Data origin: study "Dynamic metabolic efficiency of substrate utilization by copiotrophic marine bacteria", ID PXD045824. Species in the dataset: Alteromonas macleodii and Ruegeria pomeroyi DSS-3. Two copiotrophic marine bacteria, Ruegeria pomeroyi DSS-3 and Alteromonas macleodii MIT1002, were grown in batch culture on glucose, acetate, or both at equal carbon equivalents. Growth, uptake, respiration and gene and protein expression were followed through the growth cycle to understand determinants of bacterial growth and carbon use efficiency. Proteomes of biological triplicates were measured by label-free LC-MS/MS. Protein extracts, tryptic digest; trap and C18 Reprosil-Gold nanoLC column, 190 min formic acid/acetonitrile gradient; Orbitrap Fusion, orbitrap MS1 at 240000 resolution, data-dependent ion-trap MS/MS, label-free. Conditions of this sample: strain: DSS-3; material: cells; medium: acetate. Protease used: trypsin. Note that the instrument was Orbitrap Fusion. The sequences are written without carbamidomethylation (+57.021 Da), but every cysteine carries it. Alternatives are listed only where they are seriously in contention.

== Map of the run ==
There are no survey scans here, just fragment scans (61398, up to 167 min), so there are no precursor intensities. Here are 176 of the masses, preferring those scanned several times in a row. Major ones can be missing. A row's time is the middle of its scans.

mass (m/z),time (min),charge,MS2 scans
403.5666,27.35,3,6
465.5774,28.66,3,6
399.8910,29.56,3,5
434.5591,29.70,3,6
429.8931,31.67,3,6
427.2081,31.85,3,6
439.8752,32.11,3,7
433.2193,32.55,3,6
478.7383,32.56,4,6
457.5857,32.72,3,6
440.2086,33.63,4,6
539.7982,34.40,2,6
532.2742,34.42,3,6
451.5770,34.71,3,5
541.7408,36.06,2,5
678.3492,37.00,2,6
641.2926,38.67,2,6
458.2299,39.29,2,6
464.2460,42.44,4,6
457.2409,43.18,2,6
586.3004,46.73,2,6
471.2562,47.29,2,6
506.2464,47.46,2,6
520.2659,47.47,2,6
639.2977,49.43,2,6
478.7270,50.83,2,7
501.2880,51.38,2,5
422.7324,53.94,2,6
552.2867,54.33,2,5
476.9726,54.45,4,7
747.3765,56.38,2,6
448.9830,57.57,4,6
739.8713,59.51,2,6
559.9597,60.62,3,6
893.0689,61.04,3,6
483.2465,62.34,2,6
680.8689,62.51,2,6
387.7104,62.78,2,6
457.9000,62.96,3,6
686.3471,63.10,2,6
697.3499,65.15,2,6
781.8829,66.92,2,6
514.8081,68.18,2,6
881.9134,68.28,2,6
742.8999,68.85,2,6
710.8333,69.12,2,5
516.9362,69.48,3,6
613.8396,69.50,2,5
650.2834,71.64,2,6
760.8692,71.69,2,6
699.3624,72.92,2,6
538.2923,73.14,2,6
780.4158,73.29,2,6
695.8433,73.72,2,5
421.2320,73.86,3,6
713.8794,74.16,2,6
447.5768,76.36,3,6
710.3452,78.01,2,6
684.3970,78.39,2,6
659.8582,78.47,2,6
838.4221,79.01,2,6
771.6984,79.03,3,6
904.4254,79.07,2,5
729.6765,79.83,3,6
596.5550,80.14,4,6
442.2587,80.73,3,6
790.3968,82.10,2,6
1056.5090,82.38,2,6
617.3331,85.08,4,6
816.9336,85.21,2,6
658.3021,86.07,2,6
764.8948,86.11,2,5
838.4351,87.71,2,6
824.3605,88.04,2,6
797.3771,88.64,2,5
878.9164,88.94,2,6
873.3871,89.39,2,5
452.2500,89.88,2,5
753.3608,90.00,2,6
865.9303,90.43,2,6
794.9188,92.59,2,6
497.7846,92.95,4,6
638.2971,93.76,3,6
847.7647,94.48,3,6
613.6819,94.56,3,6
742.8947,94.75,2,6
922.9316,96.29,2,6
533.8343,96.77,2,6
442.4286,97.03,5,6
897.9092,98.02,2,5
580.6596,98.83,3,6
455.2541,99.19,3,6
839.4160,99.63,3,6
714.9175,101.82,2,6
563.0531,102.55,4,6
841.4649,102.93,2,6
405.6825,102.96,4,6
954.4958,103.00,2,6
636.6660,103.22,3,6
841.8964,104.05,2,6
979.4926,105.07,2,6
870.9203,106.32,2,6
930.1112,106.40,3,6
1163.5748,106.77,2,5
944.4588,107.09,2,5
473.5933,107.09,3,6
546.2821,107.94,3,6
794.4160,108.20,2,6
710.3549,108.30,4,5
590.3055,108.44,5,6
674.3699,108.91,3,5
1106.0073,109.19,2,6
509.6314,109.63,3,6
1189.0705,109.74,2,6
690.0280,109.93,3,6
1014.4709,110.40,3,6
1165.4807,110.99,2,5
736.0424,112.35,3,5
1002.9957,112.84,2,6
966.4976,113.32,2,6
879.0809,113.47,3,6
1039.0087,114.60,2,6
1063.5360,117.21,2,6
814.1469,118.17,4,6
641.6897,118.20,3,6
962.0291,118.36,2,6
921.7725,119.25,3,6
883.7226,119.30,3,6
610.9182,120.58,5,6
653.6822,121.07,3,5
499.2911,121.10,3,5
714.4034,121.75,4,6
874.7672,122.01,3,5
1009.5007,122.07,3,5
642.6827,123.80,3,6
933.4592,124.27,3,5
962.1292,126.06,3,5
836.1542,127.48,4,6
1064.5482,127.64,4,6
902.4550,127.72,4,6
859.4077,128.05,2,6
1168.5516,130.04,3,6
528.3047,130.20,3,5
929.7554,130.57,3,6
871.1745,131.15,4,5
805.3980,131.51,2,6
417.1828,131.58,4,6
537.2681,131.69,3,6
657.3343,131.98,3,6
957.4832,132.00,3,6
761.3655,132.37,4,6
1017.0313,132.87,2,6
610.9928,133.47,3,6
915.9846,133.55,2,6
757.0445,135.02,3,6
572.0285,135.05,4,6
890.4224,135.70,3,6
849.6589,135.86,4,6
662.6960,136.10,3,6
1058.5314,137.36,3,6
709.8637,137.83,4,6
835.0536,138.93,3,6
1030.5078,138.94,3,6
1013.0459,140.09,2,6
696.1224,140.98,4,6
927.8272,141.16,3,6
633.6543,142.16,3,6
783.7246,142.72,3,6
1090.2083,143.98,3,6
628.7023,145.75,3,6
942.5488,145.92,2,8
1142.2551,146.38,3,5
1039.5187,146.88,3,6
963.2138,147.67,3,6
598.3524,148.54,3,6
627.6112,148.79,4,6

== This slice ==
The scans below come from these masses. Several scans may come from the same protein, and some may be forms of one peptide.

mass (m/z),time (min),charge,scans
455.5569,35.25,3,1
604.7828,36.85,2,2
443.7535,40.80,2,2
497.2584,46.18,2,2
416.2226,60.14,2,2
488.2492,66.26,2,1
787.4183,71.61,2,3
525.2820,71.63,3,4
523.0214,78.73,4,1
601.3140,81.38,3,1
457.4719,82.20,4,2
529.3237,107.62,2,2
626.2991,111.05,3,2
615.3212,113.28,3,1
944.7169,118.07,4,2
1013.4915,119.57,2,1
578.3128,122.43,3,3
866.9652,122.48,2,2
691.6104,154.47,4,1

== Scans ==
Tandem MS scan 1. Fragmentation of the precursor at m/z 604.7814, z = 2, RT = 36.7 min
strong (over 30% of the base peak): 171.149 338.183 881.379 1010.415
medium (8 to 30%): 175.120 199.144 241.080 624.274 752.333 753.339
Call: VVEEQNGDYR - almost certain
From: Transcriptional regulator, GntR family (SPO1369, Q5LTP4)
Peak annotations:
a2	171.15
y1	175.12
b2	199.14
y2	338.18
y5	624.27
y6	752.33
y7	881.38
y8	1010.42

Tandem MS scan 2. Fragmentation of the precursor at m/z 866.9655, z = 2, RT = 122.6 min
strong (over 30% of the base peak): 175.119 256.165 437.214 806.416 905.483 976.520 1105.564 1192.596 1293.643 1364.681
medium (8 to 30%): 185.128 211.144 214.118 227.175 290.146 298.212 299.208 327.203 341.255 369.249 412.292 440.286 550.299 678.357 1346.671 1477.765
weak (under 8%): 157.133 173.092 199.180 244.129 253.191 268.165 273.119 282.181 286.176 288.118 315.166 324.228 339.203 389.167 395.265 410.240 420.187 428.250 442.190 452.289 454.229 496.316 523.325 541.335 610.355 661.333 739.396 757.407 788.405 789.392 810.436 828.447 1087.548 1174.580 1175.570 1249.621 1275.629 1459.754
Call: AALLATSEAVQQIFDR - almost certain
From: Outer membrane protein, 28Kda (omp28, Q5LTI5)
Peak annotations:
internal AL-CO	157.13
internal AT	173.09
y1	175.12
internal AL	185.13
internal LL-CO	199.18
internal LL	227.18
b3	256.17
internal LAT-H2O	268.17
y2-NH3	273.12
internal LAT	286.18
internal SEA	288.12
y2	290.15
internal ALL	298.21
a4	341.26
b4	369.25
internal ATSE	389.17
a5	412.29
y3-NH3	420.19
y3	437.21
b5	440.29
b6-H2O	523.33
b6	541.34
y4	550.30
b7-H2O	610.36
y5-NH3	661.33
y5	678.36
b8	757.41
y6-H2O	788.41
y6-NH3	789.39
y6	806.42
b9-H2O	810.44
b9	828.45
y7	905.48
y8	976.52
y9-H2O	1087.55
y9	1105.56
y10-H2O	1174.58
y10-NH3	1175.57
y10	1192.60
y11-H2O	1275.63
y11	1293.64
y12-H2O	1346.67
y12	1364.68
y13-H2O	1459.75
y13	1477.77

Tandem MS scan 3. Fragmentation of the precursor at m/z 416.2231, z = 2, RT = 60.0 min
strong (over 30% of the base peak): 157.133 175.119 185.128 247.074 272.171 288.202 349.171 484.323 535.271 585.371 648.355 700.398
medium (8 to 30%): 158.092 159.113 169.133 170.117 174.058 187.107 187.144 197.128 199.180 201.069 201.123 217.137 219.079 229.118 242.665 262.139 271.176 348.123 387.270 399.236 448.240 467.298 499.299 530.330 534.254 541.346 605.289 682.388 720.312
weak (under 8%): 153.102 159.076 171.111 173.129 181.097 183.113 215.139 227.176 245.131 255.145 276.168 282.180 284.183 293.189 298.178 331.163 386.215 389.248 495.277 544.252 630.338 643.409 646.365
Call: MDTPVLR - almost certain
From: Acetyltransferase, GNAT family (SPO1767, Q5LSK0)
Peak annotations:
y1-NH3	158.09
y1	175.12
a2	219.08
y4 2+	242.67
b2	247.07
y2-NH3	271.18
y5-H2O 2+	284.18
y2	288.20
y5 2+	293.19
internal TPV	298.18
b3	348.12
y3	387.27
y4-NH3	467.30
y4	484.32
y5	585.37
y6-H2O	682.39
y6	700.40
Another precursor seems to contribute: ALLSVSDK [z=2] - b2 185.13, y2 262.14, y3 349.17, y4 448.24, y5 535.27, y6 648.36

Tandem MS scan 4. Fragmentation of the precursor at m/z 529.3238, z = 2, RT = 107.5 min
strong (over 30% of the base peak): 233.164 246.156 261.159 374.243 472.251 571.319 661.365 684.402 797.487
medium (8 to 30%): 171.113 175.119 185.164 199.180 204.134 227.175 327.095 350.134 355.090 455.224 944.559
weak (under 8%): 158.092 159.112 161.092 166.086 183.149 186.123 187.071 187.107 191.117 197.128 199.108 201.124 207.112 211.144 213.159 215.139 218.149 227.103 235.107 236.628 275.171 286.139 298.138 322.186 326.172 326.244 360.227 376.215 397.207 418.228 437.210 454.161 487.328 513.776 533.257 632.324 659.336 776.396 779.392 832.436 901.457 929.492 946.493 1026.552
Call: LFLLVPEAR - almost certain
From: Acetyltransferase, GNAT family (SPO1767, Q5LSK0)
Peak annotations:
y1-NH3	158.09
y1	175.12
internal LV-CO	185.16
internal VP	197.13
internal PE-CO	199.11
internal LL-CO	199.18
internal LV	213.16
internal PE	227.10
internal LL	227.18
a2	233.16
y4 2+	236.63
y2	246.16
b2	261.16
internal PEA	298.14
internal VPE	326.17
internal LLV	326.24
b3	374.24
internal VPEA	397.21
y4-NH3	455.22
y4	472.25
b4	487.33
y5	571.32
y6	684.40
y7	797.49
y8	944.56
Another precursor seems to contribute: VSFDLPPSLVDAEAK [z=3] - b2 187.11, y2 218.15, y4 418.23, y5 533.26, y6 632.32, b6 659.34, y8 832.44, y9 929.49, y10 1026.55

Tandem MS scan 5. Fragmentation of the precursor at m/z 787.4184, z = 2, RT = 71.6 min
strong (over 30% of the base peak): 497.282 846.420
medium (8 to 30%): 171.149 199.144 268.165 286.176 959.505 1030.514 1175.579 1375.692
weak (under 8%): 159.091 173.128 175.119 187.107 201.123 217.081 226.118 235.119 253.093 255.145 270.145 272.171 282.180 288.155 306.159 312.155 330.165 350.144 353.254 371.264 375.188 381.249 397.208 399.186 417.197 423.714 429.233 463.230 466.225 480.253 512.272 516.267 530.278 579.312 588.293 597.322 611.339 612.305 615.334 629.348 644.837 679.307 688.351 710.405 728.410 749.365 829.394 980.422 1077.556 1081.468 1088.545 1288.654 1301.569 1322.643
Call: VVSISELPHDPQPR - almost certain
From: Outer membrane protein, 28Kda (omp28, Q5LTI5)
Peak annotations:
a2	171.15
internal SI-CO	173.13
y1	175.12
internal VS	187.11
b2	199.14
internal SI	201.12
internal SE	217.08
internal PQ	226.12
internal PH	235.12
internal HD	253.09
y2-NH3	255.15
b3-H2O	268.17
internal SIS-H2O	270.15
y2	272.17
b3	286.18
internal SIS	288.16
internal ISE-H2O	312.16
internal ISE	330.17
internal PHD	350.14
b4-H2O	381.25
internal SISE	417.20
y7 2+	423.71
internal LPHD	463.23
y8 2+	480.25
y4	497.28
b10-H2O 2+	530.28
y10 2+	588.29
b6-H2O	597.32
y5	612.31
b6	615.33
y11 2+	644.84
y12 2+	688.35
b7-H2O	710.41
y6	749.37
y7-NH3	829.39
y7	846.42
y8	959.51
b10	1077.56
y9	1088.55
y10	1175.58
y11	1288.65
y12	1375.69

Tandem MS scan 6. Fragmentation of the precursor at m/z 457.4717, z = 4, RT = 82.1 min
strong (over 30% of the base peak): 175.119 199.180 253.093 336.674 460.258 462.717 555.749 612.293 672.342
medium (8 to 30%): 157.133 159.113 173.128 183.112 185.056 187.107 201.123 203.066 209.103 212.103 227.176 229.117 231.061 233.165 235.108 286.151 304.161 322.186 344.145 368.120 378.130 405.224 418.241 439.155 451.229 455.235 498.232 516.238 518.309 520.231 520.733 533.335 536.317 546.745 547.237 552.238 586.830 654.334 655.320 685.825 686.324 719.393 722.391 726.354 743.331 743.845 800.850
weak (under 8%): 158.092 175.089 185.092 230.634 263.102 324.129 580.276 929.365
Call: ILDDFIADHDPDRER - almost certain
From: Acetyltransferase, GNAT family (SPO1767, Q5LSK0)
Peak annotations:
y1-NH3	158.09
y1	175.12
a2	199.18
internal LD-CO	201.12
internal DD-CO	203.07
b2	227.18
internal LD	229.12
y3 2+	230.63
internal DD	231.06
internal DF-CO	235.11
internal DH	253.09
internal DF	263.10
y2-H2O	286.15
y2	304.16
internal ADH	324.13
y5 2+	336.67
internal LDD	344.15
internal DHD	368.12
internal DDF	378.13
internal ADHD	439.16
y3	460.26
y7 2+	462.72
internal PDRE	498.23
y8 2+	520.23
y8 2+ 13C	520.73
y9-H2O 2+	546.75
y9-NH3 2+	547.24
y9 2+	555.75
y10 2+	612.29
y5-H2O	654.33
y5-NH3	655.32
y5	672.34
y11 2+	685.83
y11 2+ 13C	686.32
y13 2+	800.85

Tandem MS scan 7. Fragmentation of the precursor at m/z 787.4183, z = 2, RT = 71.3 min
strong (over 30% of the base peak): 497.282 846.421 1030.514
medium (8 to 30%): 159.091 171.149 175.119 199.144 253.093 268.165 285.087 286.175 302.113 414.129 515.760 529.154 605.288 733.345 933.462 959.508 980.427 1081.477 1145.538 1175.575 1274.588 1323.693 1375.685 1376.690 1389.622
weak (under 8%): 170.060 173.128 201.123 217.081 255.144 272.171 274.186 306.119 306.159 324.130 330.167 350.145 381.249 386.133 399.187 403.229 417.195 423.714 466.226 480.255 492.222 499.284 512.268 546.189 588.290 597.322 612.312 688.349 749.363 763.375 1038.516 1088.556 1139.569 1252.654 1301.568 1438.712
Same precursor as scan 5 and at about the same time. The peaks in common include that scan's y7 2+, y8, y8 2+, y9, y10, y10 2+, y12 and y12 2+.
Call: VVSISELPHDPQPR - almost certain
From: Outer membrane protein, 28Kda (omp28, Q5LTI5)
Peak annotations:
a2	171.15
internal SI-CO	173.13
y1	175.12
b2	199.14
internal SI	201.12
internal SE	217.08
internal HD	253.09
y2-NH3	255.14
b3-H2O	268.17
y2	272.17
b3	286.18
internal ISE	330.17
internal PHD	350.15
b4-H2O	381.25
internal SISE	417.20
y7 2+	423.71
y8 2+	480.26
y4	497.28
y10 2+	588.29
b6-H2O	597.32
y5	612.31
y12 2+	688.35
y6	749.36
y7	846.42
y8	959.51
y9	1088.56
y10	1175.58
y12	1375.69
y12 13C	1376.69

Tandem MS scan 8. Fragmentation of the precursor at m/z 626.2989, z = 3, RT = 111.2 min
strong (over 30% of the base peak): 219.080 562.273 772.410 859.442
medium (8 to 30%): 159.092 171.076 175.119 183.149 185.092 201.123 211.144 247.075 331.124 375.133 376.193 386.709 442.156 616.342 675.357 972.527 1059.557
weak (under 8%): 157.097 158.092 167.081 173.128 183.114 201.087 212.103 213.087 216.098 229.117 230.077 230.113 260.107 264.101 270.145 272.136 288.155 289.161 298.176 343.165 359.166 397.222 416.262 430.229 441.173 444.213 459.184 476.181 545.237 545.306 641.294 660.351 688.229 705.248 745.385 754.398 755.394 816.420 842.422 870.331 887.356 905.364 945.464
Call: DMQTNDLSLSPLWSNR - almost certain
From: Outer membrane protein, 28Kda (omp28, Q5LTI5)
Peak annotations:
internal SP-CO	157.10
y1-NH3	158.09
immonium W	159.09
internal SP-H2O	167.08
internal LS-CO	173.13
y1	175.12
internal LS-H2O	183.11
internal PL-CO	183.15
internal SP	185.09
internal LS	201.12
internal PL	211.14
internal QT-H2O	212.10
internal TN	216.10
a2	219.08
internal DL	229.12
internal ND	230.08
internal QT	230.11
b2	247.08
internal MQ	260.11
internal SLS-H2O	270.15
y2-NH3	272.14
internal SLS	288.16
y2	289.16
internal LSP	298.18
internal TND	331.12
y3-NH3	359.17
b3	375.13
y3	376.19
y6 2+	386.71
internal PLW	397.22
y7 2+	430.23
internal QTND	459.18
b4	476.18
y4	562.27
y5	675.36
b6-NH3	688.23
b6	705.25
y6-H2O	754.40
y6	772.41
y7-NH3	842.42
y7	859.44
b8-H2O	887.36
b8	905.36
y8	972.53
y9	1059.56
Another precursor seems to contribute: EMLSQIDLEAEAEQLR [z=3] - y3 416.26, y4 545.31, y5 616.34, y6 745.39, y7 816.42, y8 945.46

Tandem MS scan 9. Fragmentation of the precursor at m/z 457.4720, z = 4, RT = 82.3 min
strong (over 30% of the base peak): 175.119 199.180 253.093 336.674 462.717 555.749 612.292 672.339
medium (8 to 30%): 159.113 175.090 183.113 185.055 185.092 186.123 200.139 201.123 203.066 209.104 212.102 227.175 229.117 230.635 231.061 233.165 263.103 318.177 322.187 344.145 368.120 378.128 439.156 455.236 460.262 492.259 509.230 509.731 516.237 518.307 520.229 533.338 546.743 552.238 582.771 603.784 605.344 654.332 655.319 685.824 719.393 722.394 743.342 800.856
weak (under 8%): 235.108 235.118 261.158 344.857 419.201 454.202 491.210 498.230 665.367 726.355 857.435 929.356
The same precursor as scan 6 and at about the same time. Recurring here: that scan's y5, y5 2+, y7 2+, y8 2+, y9 2+, y10 2+, y11 2+ and y13 2+.
Call: ILDDFIADHDPDRER - almost certain
From: Acetyltransferase, GNAT family (SPO1767, Q5LSK0)
Peak annotations:
y1	175.12
a2	199.18
internal LD-CO	201.12
internal DD-CO	203.07
b2	227.18
internal LD	229.12
y3 2+	230.64
internal DD	231.06
internal DF-CO	235.11
internal DH	253.09
internal DF	263.10
y5 2+	336.67
internal LDD	344.15
internal DHD	368.12
internal DDF	378.13
internal ADHD	439.16
y7-NH3 2+	454.20
y3	460.26
y7 2+	462.72
internal LDDF	491.21
internal PDRE	498.23
y8 2+	520.23
y9-H2O 2+	546.74
y9 2+	555.75
y10 2+	612.29
y5-H2O	654.33
y5-NH3	655.32
y5	672.34
y11 2+	685.82
y12 2+	743.34
y13 2+	800.86
Another precursor seems to contribute: DPPHSIFPNVGPIHGNK [z=4] - y2 261.16, y3 318.18, y4 455.24, y6 665.37, y7 722.39

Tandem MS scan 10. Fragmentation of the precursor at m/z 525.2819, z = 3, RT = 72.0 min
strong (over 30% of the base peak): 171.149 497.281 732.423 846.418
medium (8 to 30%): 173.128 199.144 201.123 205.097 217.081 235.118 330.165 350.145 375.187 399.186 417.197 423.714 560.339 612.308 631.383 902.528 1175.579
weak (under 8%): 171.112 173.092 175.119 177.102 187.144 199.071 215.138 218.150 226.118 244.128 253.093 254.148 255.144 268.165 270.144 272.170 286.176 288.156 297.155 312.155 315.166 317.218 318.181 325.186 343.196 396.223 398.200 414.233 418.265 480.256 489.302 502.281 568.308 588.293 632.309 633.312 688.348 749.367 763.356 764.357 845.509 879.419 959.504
Same neutral mass as scan 5, in a different charge state and at about the same time. Recurring here: that scan's y6, y7, y7 2+, y8, y8 2+, y10, y10 2+ and y12 2+.
Call: VVSISELPHDPQPR - almost certain
From: Outer membrane protein, 28Kda (omp28, Q5LTI5)
Peak annotations:
a2	171.15
internal SI-CO	173.13
y1	175.12
internal SE-H2O	199.07
b2	199.14
internal SI	201.12
internal SE	217.08
internal PQ	226.12
internal PH	235.12
internal HD	253.09
y2-NH3	255.14
b3-H2O	268.17
internal SIS-H2O	270.14
y2	272.17
b3	286.18
internal SIS	288.16
internal ISE-H2O	312.16
internal ISE	330.17
internal PHD	350.15
y6 2+	375.19
internal SISE	417.20
y7 2+	423.71
y8 2+	480.26
y4	497.28
y10 2+	588.29
y5	612.31
y12 2+	688.35
y6	749.37
y7	846.42
y8	959.50
y10	1175.58

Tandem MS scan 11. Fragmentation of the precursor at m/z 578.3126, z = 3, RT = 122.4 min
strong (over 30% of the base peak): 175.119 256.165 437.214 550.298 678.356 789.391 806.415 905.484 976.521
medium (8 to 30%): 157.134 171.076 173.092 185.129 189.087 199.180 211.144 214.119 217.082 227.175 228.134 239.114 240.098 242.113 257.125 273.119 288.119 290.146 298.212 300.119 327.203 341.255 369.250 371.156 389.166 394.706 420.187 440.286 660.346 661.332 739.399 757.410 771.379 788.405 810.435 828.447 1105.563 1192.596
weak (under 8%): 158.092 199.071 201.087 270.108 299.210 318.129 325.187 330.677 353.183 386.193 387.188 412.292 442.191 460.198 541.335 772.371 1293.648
Same neutral mass as scan 2, in a different charge state and at about the same time. Recurring here: that scan's y4, y5, y6, y7, y8, y9, y10 and y11.
Call: AALLATSEAVQQIFDR - almost certain
From: Outer membrane protein, 28Kda (omp28, Q5LTI5)
Peak annotations:
internal AL-CO	157.13
y1-NH3	158.09
internal TS-H2O	171.08
internal AT	173.09
y1	175.12
internal AL	185.13
internal TS	189.09
internal SE-H2O	199.07
internal LL-CO	199.18
internal EA	201.09
internal SE	217.08
internal LL	227.18
internal VQ	228.13
b3	256.17
internal QQ	257.13
internal SEA-H2O	270.11
y2-NH3	273.12
internal SEA	288.12
y2	290.15
internal ALL	298.21
internal TSE-H2O	300.12
internal TSE	318.13
y5-H2O 2+	330.68
a4	341.26
b4	369.25
internal SEAV	387.19
internal ATSE	389.17
y6-H2O 2+	394.71
a5	412.29
y3-NH3	420.19
y3	437.21
b5	440.29
b6	541.34
y4	550.30
y5-H2O	660.35
y5-NH3	661.33
y5	678.36
b8	757.41
y6-H2O	788.41
y6-NH3	789.39
y6	806.42
b9-H2O	810.44
b9	828.45
y7	905.48
y8	976.52
y9	1105.56
y10	1192.60
y11	1293.65

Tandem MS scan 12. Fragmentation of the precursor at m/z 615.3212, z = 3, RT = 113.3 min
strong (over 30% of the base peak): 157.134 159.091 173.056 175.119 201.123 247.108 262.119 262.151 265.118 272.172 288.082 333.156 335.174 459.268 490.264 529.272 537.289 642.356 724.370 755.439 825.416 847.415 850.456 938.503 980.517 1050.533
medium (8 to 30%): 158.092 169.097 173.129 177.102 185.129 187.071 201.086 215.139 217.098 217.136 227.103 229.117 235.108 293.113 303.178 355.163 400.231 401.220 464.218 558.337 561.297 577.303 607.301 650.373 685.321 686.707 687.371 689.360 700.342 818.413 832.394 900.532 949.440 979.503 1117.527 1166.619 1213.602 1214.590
Call: WVSLAAVPAMEQADLSR - highly likely
From: Transcriptional regulator, GntR family (SPO1369, Q5LTP4)
Peak annotations:
y1-NH3	158.09
immonium W	159.09
y1	175.12
y2	262.15
y4	490.26
y5	561.30
y6	689.36
y7	818.41
y8	949.44
y10	1117.53

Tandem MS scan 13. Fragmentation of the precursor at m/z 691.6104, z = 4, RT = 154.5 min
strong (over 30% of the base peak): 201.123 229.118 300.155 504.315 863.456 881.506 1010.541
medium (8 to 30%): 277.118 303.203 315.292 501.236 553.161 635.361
Call: DLAALGGILDAVVSDGANTFNGLEFGVK - about even
From: Outer membrane protein, 28Kda (omp28, Q5LTI5), if the peptide is right
Peak annotations:
a2	201.12
b2	229.12
internal EF	277.12
b3	300.16
y3	303.20
y8	863.46

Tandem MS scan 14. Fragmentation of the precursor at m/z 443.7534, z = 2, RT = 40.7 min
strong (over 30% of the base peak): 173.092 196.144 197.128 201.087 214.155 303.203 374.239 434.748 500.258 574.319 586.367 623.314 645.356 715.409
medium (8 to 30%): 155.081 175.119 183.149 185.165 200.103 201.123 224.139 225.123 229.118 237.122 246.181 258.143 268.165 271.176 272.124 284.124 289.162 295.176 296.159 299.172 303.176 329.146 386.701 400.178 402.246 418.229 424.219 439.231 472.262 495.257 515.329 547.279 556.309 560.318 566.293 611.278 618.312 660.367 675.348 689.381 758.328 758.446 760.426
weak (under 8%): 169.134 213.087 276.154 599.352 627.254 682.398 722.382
Call: QLAEAAGVK - almost certain
From: Outer membrane protein, 28Kda (omp28, Q5LTI5)
Peak annotations:
internal AAG	200.10
a2	214.16
b2-H2O	224.14
b2-NH3	225.12
y2	246.18
internal AEA	272.12
b3-H2O	295.18
b3-NH3	296.16
internal AAGV	299.17
y3	303.20
internal EAAG	329.15
y4	374.24
b4-H2O	424.22
prec-H2O 2+	434.75
b5-H2O	495.26
y6-H2O	556.31
b6-H2O	566.29
y6	574.32
b7-H2O	623.31
y7	645.36
b8-H2O	722.38
y8	758.45

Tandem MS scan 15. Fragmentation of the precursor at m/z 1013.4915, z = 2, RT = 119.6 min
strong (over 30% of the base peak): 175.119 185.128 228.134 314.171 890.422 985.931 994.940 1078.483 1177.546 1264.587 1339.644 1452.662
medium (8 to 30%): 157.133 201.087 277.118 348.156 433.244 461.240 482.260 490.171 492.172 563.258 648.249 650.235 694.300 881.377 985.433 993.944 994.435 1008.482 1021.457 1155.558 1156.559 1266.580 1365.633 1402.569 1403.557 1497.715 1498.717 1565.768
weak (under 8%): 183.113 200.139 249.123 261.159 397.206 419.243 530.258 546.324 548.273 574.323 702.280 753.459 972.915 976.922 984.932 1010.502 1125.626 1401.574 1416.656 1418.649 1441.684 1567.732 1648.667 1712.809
Call: LAEFLSTSVGMPVMQMER - almost certain
From: Transcriptional regulator, GntR family (SPO1369, Q5LTP4)
Peak annotations:
a2	157.13
y1	175.12
b2	185.13
internal AE	201.09
internal EF-CO	249.12
internal FL	261.16
internal EF	277.12
b3	314.17
internal AEF	348.16
a4	433.24
b4	461.24
a5	546.32
y4	563.26
b5	574.32
y5	694.30
y7	890.42
y8	1021.46
y9	1078.48
y10	1177.55
y11	1264.59
y12	1365.63
y13	1452.66
y15	1712.81

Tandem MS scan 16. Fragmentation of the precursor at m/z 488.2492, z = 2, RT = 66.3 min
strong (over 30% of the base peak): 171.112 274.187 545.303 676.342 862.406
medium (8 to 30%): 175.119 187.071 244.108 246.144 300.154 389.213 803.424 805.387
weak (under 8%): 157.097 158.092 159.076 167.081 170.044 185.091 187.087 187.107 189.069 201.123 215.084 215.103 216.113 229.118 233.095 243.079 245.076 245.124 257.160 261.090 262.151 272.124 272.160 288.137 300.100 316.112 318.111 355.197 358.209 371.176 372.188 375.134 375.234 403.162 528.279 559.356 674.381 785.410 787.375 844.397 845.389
Call: LGEMGVDVR - almost certain
From: Outer membrane protein, 28Kda (omp28, Q5LTI5)
Peak annotations:
internal GV	157.10
y1-NH3	158.09
internal GE-CO	159.08
b2	171.11
y1	175.12
internal GE	187.07
internal VD-CO	187.11
internal MG	189.07
internal VD	215.10
internal EM-CO	233.10
internal EM-H2O	243.08
y2-NH3	257.16
internal EM	261.09
internal GVD	272.12
a3	272.16
y2	274.19
internal MGV	288.14
internal GEM-H2O	300.10
b3	300.15
internal GEM	318.11
y3-NH3	372.19
internal GEMG	375.13
y3	389.21
internal MGVD	403.16
y5-NH3	528.28
y5	545.30
y6	676.34
y7-H2O	787.38
y7	805.39
y8-H2O	844.40
y8	862.41
Another precursor seems to contribute: AVEDAILSR [z=2] - y2 262.15, y3 375.23, y5 559.36, y6 674.38, y7 803.42

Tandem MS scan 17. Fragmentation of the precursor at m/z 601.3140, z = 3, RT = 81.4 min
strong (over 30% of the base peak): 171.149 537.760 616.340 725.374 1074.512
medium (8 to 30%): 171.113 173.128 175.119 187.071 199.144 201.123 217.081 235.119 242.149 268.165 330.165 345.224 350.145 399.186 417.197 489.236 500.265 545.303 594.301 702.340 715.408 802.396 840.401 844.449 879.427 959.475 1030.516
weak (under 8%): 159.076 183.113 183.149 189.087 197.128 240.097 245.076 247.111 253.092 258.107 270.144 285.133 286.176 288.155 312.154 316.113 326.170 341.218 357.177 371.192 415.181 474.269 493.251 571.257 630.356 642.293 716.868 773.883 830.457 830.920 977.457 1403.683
Against scan 10, this peptide measures about 228.10 Da heavier. The peaks in common include that scan's b2 and b3. Moved by the same mass, divided by the ion's charge: scan 10's y2 to 500.27 (y4 here), y4 to 725.37 (y6 here), y5 to 840.40 (y7 here), y6 to 977.46 (y8 here), y6 2+ to 489.24 (y8 2+ here).
Call: VVSISELPHDPQPRPM - almost certain
From: Outer membrane protein, 28Kda (omp28, Q5LTI5)
Peak annotations:
a2	171.15
internal SI-CO	173.13
internal SI-H2O	183.11
internal SE-CO	189.09
b2	199.14
internal SI	201.12
internal SE	217.08
internal PH	235.12
y2	247.11
internal HD	253.09
b3-H2O	268.17
internal SIS-H2O	270.14
b3	286.18
internal SIS	288.16
internal ISE-H2O	312.15
internal ISE	330.17
internal PHD	350.15
internal SISE	417.20
y8 2+	489.24
y4	500.27
y9 2+	537.76
y10 2+	594.30
y12 2+	702.34
y6	725.37
y14 2+	802.40
y7	840.40
y8	977.46
y9	1074.51
y12	1403.68

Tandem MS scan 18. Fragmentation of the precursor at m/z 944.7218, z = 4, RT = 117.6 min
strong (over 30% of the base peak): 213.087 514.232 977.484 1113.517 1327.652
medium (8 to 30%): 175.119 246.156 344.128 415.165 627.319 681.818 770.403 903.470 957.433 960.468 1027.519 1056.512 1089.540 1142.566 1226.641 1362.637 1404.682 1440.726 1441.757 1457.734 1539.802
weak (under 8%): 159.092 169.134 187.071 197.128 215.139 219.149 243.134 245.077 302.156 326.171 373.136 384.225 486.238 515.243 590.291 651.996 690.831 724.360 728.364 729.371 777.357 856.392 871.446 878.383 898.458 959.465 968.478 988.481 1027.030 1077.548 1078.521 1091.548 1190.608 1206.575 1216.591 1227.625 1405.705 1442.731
Call: DEQPGHITVTGSGTIETVPDMAVITLGVTHESQEAR - highly likely
From: Outer membrane protein, 28Kda (omp28, Q5LTI5)
Peak annotations:
internal VP-CO	169.13
y1	175.12
internal VP	197.13
internal PD	213.09
internal IT	215.14
internal IE	243.13
b2	245.08
y2	246.16
internal MAV	302.16
internal PDM	344.13
b3	373.14
internal PDMA	415.17
y4-NH3	486.24
internal PDMAV	514.23
y5	590.29
internal PDMAVI	627.32
y18 3+	652.00
b14-H2O 2+	681.82
b14 2+	690.83
y14 2+	770.40
b7	777.36
y7	856.39
y16 2+	871.45
b8	878.38
y8	957.43
b9-H2O	959.47
b19 2+	960.47
y18-H2O 2+	968.48
b9	977.48
y19 2+	1027.03
y9	1056.51
y20 2+	1077.55
b10	1078.52
y10	1113.52
b24-NH3 2+	1216.59
y12	1327.65
b14-H2O	1362.64
y13	1440.73
y14	1539.80

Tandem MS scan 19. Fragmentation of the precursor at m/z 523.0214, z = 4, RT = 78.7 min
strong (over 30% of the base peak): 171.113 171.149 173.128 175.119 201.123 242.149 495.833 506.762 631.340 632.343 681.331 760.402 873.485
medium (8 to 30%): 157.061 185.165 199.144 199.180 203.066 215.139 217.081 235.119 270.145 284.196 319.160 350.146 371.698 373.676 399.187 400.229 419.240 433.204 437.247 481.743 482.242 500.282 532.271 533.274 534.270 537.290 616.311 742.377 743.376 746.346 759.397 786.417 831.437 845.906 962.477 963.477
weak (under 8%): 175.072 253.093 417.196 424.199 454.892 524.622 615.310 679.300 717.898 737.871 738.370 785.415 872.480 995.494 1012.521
Against scan 17, the neutral mass is about 287.14 Da heavier. Recurring here: that scan's b2. Moved by the same mass, divided by the ion's charge: scan 17's y6 to 1012.52 (y8 here), y9 2+ to 681.33 (y11 2+ here), y10 2+ to 737.87 (y12 2+ here), y12 2+ to 845.91 (y14 2+ here).
Call: VVSISELPHDPQPRPMMR - highly likely
From: Outer membrane protein, 28Kda (omp28, Q5LTI5)
Peak annotations:
a2	171.15
y1	175.12
b2	199.14
internal PHD	350.15
internal SISE	417.20
y8 2+	506.76
y11 2+	681.33
y12 2+	737.87
y12 2+ 13C	738.37
y14 2+	845.91
y17 2+	995.49
y8	1012.52
Another precursor seems to contribute: GILQVVNGDK [z=2] - b2 171.11, b3 284.20, y3 319.16, y4 433.20, y5 532.27, y6 631.34, y7 759.40, y8 872.48

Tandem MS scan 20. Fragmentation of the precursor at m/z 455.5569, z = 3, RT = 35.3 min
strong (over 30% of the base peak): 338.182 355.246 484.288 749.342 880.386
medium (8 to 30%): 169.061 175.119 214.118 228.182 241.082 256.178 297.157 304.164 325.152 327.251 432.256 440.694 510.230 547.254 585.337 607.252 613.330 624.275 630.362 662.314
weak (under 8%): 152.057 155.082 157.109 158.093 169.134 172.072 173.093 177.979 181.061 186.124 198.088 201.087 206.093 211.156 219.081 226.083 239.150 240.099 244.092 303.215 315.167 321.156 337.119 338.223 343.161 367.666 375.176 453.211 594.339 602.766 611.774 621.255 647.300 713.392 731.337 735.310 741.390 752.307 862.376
Against scan 1, this peptide measures about 156.10 Da heavier. The peaks in common include scan 1's y1, y2 and y5. Shifted by that mass: scan 1's b2 to 355.25 (b3 here).
Call: RVVEEQNGDYR - almost certain
From: Transcriptional regulator, GntR family (SPO1369, Q5LTP4)
Peak annotations:
y1-H2O	157.11
y1-NH3	158.09
internal NG	172.07
y1	175.12
a2	228.18
b2-NH3	239.15
b2	256.18
y2-NH3	321.16
a3	327.25
y2	338.18
b3-NH3	338.22
b3	355.25
y6-H2O 2+	367.67
y3	453.21
b4	484.29
y4	510.23
a5	585.34
y5-NH3	607.25
b5	613.33
y5	624.28
a6	713.39
y6-NH3	735.31
b6	741.39

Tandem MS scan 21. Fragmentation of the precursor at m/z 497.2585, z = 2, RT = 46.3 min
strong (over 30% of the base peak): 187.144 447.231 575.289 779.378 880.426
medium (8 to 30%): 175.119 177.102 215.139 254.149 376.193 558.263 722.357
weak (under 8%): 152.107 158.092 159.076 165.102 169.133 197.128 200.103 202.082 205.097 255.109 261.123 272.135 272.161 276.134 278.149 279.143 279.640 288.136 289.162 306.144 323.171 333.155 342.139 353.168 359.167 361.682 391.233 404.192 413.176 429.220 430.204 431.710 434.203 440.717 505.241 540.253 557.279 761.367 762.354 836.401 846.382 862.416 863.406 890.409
Call: ITGFQASNR - almost certain
From: Outer membrane protein, 28Kda (omp28, Q5LTI5)
Peak annotations:
y1-NH3	158.09
internal TG	159.08
y1	175.12
internal GF-CO	177.10
a2	187.14
b2-H2O	197.13
internal QA	200.10
internal SN	202.08
internal GF	205.10
b2	215.14
b3-H2O	254.15
y2-NH3	272.14
b3	272.16
internal FQ	276.13
y5-H2O 2+	279.14
internal TGF-H2O	288.14
y2	289.16
internal TGF	306.14
internal GFQ	333.16
y6-NH3 2+	353.17
y3-NH3	359.17
y6 2+	361.68
y3	376.19
internal GFQA	404.19
y4-H2O	429.22
y4-NH3	430.20
y8-H2O 2+	431.71
internal TGFQ	434.20
y8 2+	440.72
y4	447.23
y5-H2O	557.28
y5-NH3	558.26
y5	575.29
y6	722.36
y7-H2O	761.37
y7-NH3	762.35
y7	779.38
y8-H2O	862.42
y8-NH3	863.41
y8	880.43

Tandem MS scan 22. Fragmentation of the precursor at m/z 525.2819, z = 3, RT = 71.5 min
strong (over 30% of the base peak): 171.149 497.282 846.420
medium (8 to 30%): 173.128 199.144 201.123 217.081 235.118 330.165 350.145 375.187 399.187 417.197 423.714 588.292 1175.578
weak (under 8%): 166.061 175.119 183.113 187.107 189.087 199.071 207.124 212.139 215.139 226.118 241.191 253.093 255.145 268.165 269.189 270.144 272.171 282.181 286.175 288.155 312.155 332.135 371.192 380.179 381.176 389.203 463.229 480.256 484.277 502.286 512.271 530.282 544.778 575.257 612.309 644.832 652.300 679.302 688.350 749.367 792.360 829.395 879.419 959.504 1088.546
The same precursor as scan 10. Shared peaks include scan 10's y6 2+, y7, y7 2+, y8, y8 2+, y10, y10 2+ and y12 2+.
Call: VVSISELPHDPQPR - almost certain
From: Outer membrane protein, 28Kda (omp28, Q5LTI5)
Peak annotations:
a2	171.15
internal SI-CO	173.13
y1	175.12
internal SI-H2O	183.11
internal VS	187.11
internal SE-CO	189.09
internal SE-H2O	199.07
b2	199.14
internal SI	201.12
internal PH-CO	207.12
internal SE	217.08
internal PQ	226.12
internal PH	235.12
internal HD	253.09
y2-NH3	255.15
b3-H2O	268.17
internal SIS-H2O	270.14
y2	272.17
b3	286.18
internal SIS	288.16
internal ISE-H2O	312.16
internal ISE	330.17
internal PHD	350.15
y6 2+	375.19
internal SISE	417.20
y7 2+	423.71
internal LPHD	463.23
y8 2+	480.26
y4	497.28
y9 2+	544.78
internal PHDPQ	575.26
y10 2+	588.29
y5	612.31
y11 2+	644.83
y12 2+	688.35
y6	749.37
y7-NH3	829.40
y7	846.42
y8	959.50
y9	1088.55
y10	1175.58

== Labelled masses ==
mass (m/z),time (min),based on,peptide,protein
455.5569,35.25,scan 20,RVVEEQNGDYR,"Transcriptional regulator, GntR family (Q5LTP4)"
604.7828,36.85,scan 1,VVEEQNGDYR,"Transcriptional regulator, GntR family (Q5LTP4)"
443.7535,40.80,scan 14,QLAEAAGVK,omp28
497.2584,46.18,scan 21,ITGFQASNR,omp28
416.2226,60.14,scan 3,MDTPVLR,"Acetyltransferase, GNAT family (Q5LSK0)"
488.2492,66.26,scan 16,LGEMGVDVR,omp28
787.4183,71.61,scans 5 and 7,VVSISELPHDPQPR,omp28
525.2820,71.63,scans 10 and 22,VVSISELPHDPQPR,omp28
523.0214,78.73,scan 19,VVSISELPHDPQPRPMMR,omp28
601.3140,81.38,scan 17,VVSISELPHDPQPRPM,omp28
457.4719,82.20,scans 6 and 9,ILDDFIADHDPDRER,"Acetyltransferase, GNAT family (Q5LSK0)"
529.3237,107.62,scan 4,LFLLVPEAR,"Acetyltransferase, GNAT family (Q5LSK0)"
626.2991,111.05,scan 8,DMQTNDLSLSPLWSNR,omp28
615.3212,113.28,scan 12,WVSLAAVPAMEQADLSR,"Transcriptional regulator, GntR family (Q5LTP4)"
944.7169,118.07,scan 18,DEQPGHITVTGSGTIETVPDMAVITLGVTHESQEAR,omp28
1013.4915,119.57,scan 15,LAEFLSTSVGMPVMQMER,"Transcriptional regulator, GntR family (Q5LTP4)"
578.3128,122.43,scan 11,AALLATSEAVQQIFDR,omp28
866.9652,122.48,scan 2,AALLATSEAVQQIFDR,omp28
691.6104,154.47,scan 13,DLAALGGILDAVVSDGANTFNGLEFGVK (uncertain),"omp28, if the peptide is right"

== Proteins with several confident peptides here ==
- Scans 1, 12, 15 and 20: 4 peptides of Transcriptional regulator, GntR family (SPO1369, Q5LTP4). These scans cover residues 88-98, 145-161 and 190-207 of its 233 residues.
- Scans 2, 5, 7, 8, 10, 11, 14, 16, 17, 18, 19, 21 and 22: 9 peptides of Outer membrane protein, 28Kda (omp28, Q5LTI5). These scans cover residues 22-98, 107-115, 172-180 and 184-201 of its 232 residues. Scan 13 may belong here too.
- Scans 3, 4, 6 and 9: 3 peptides of Acetyltransferase, GNAT family (SPO1767, Q5LSK0). These scans cover residues 1-7, 42-56 and 84-92 of its 160 residues.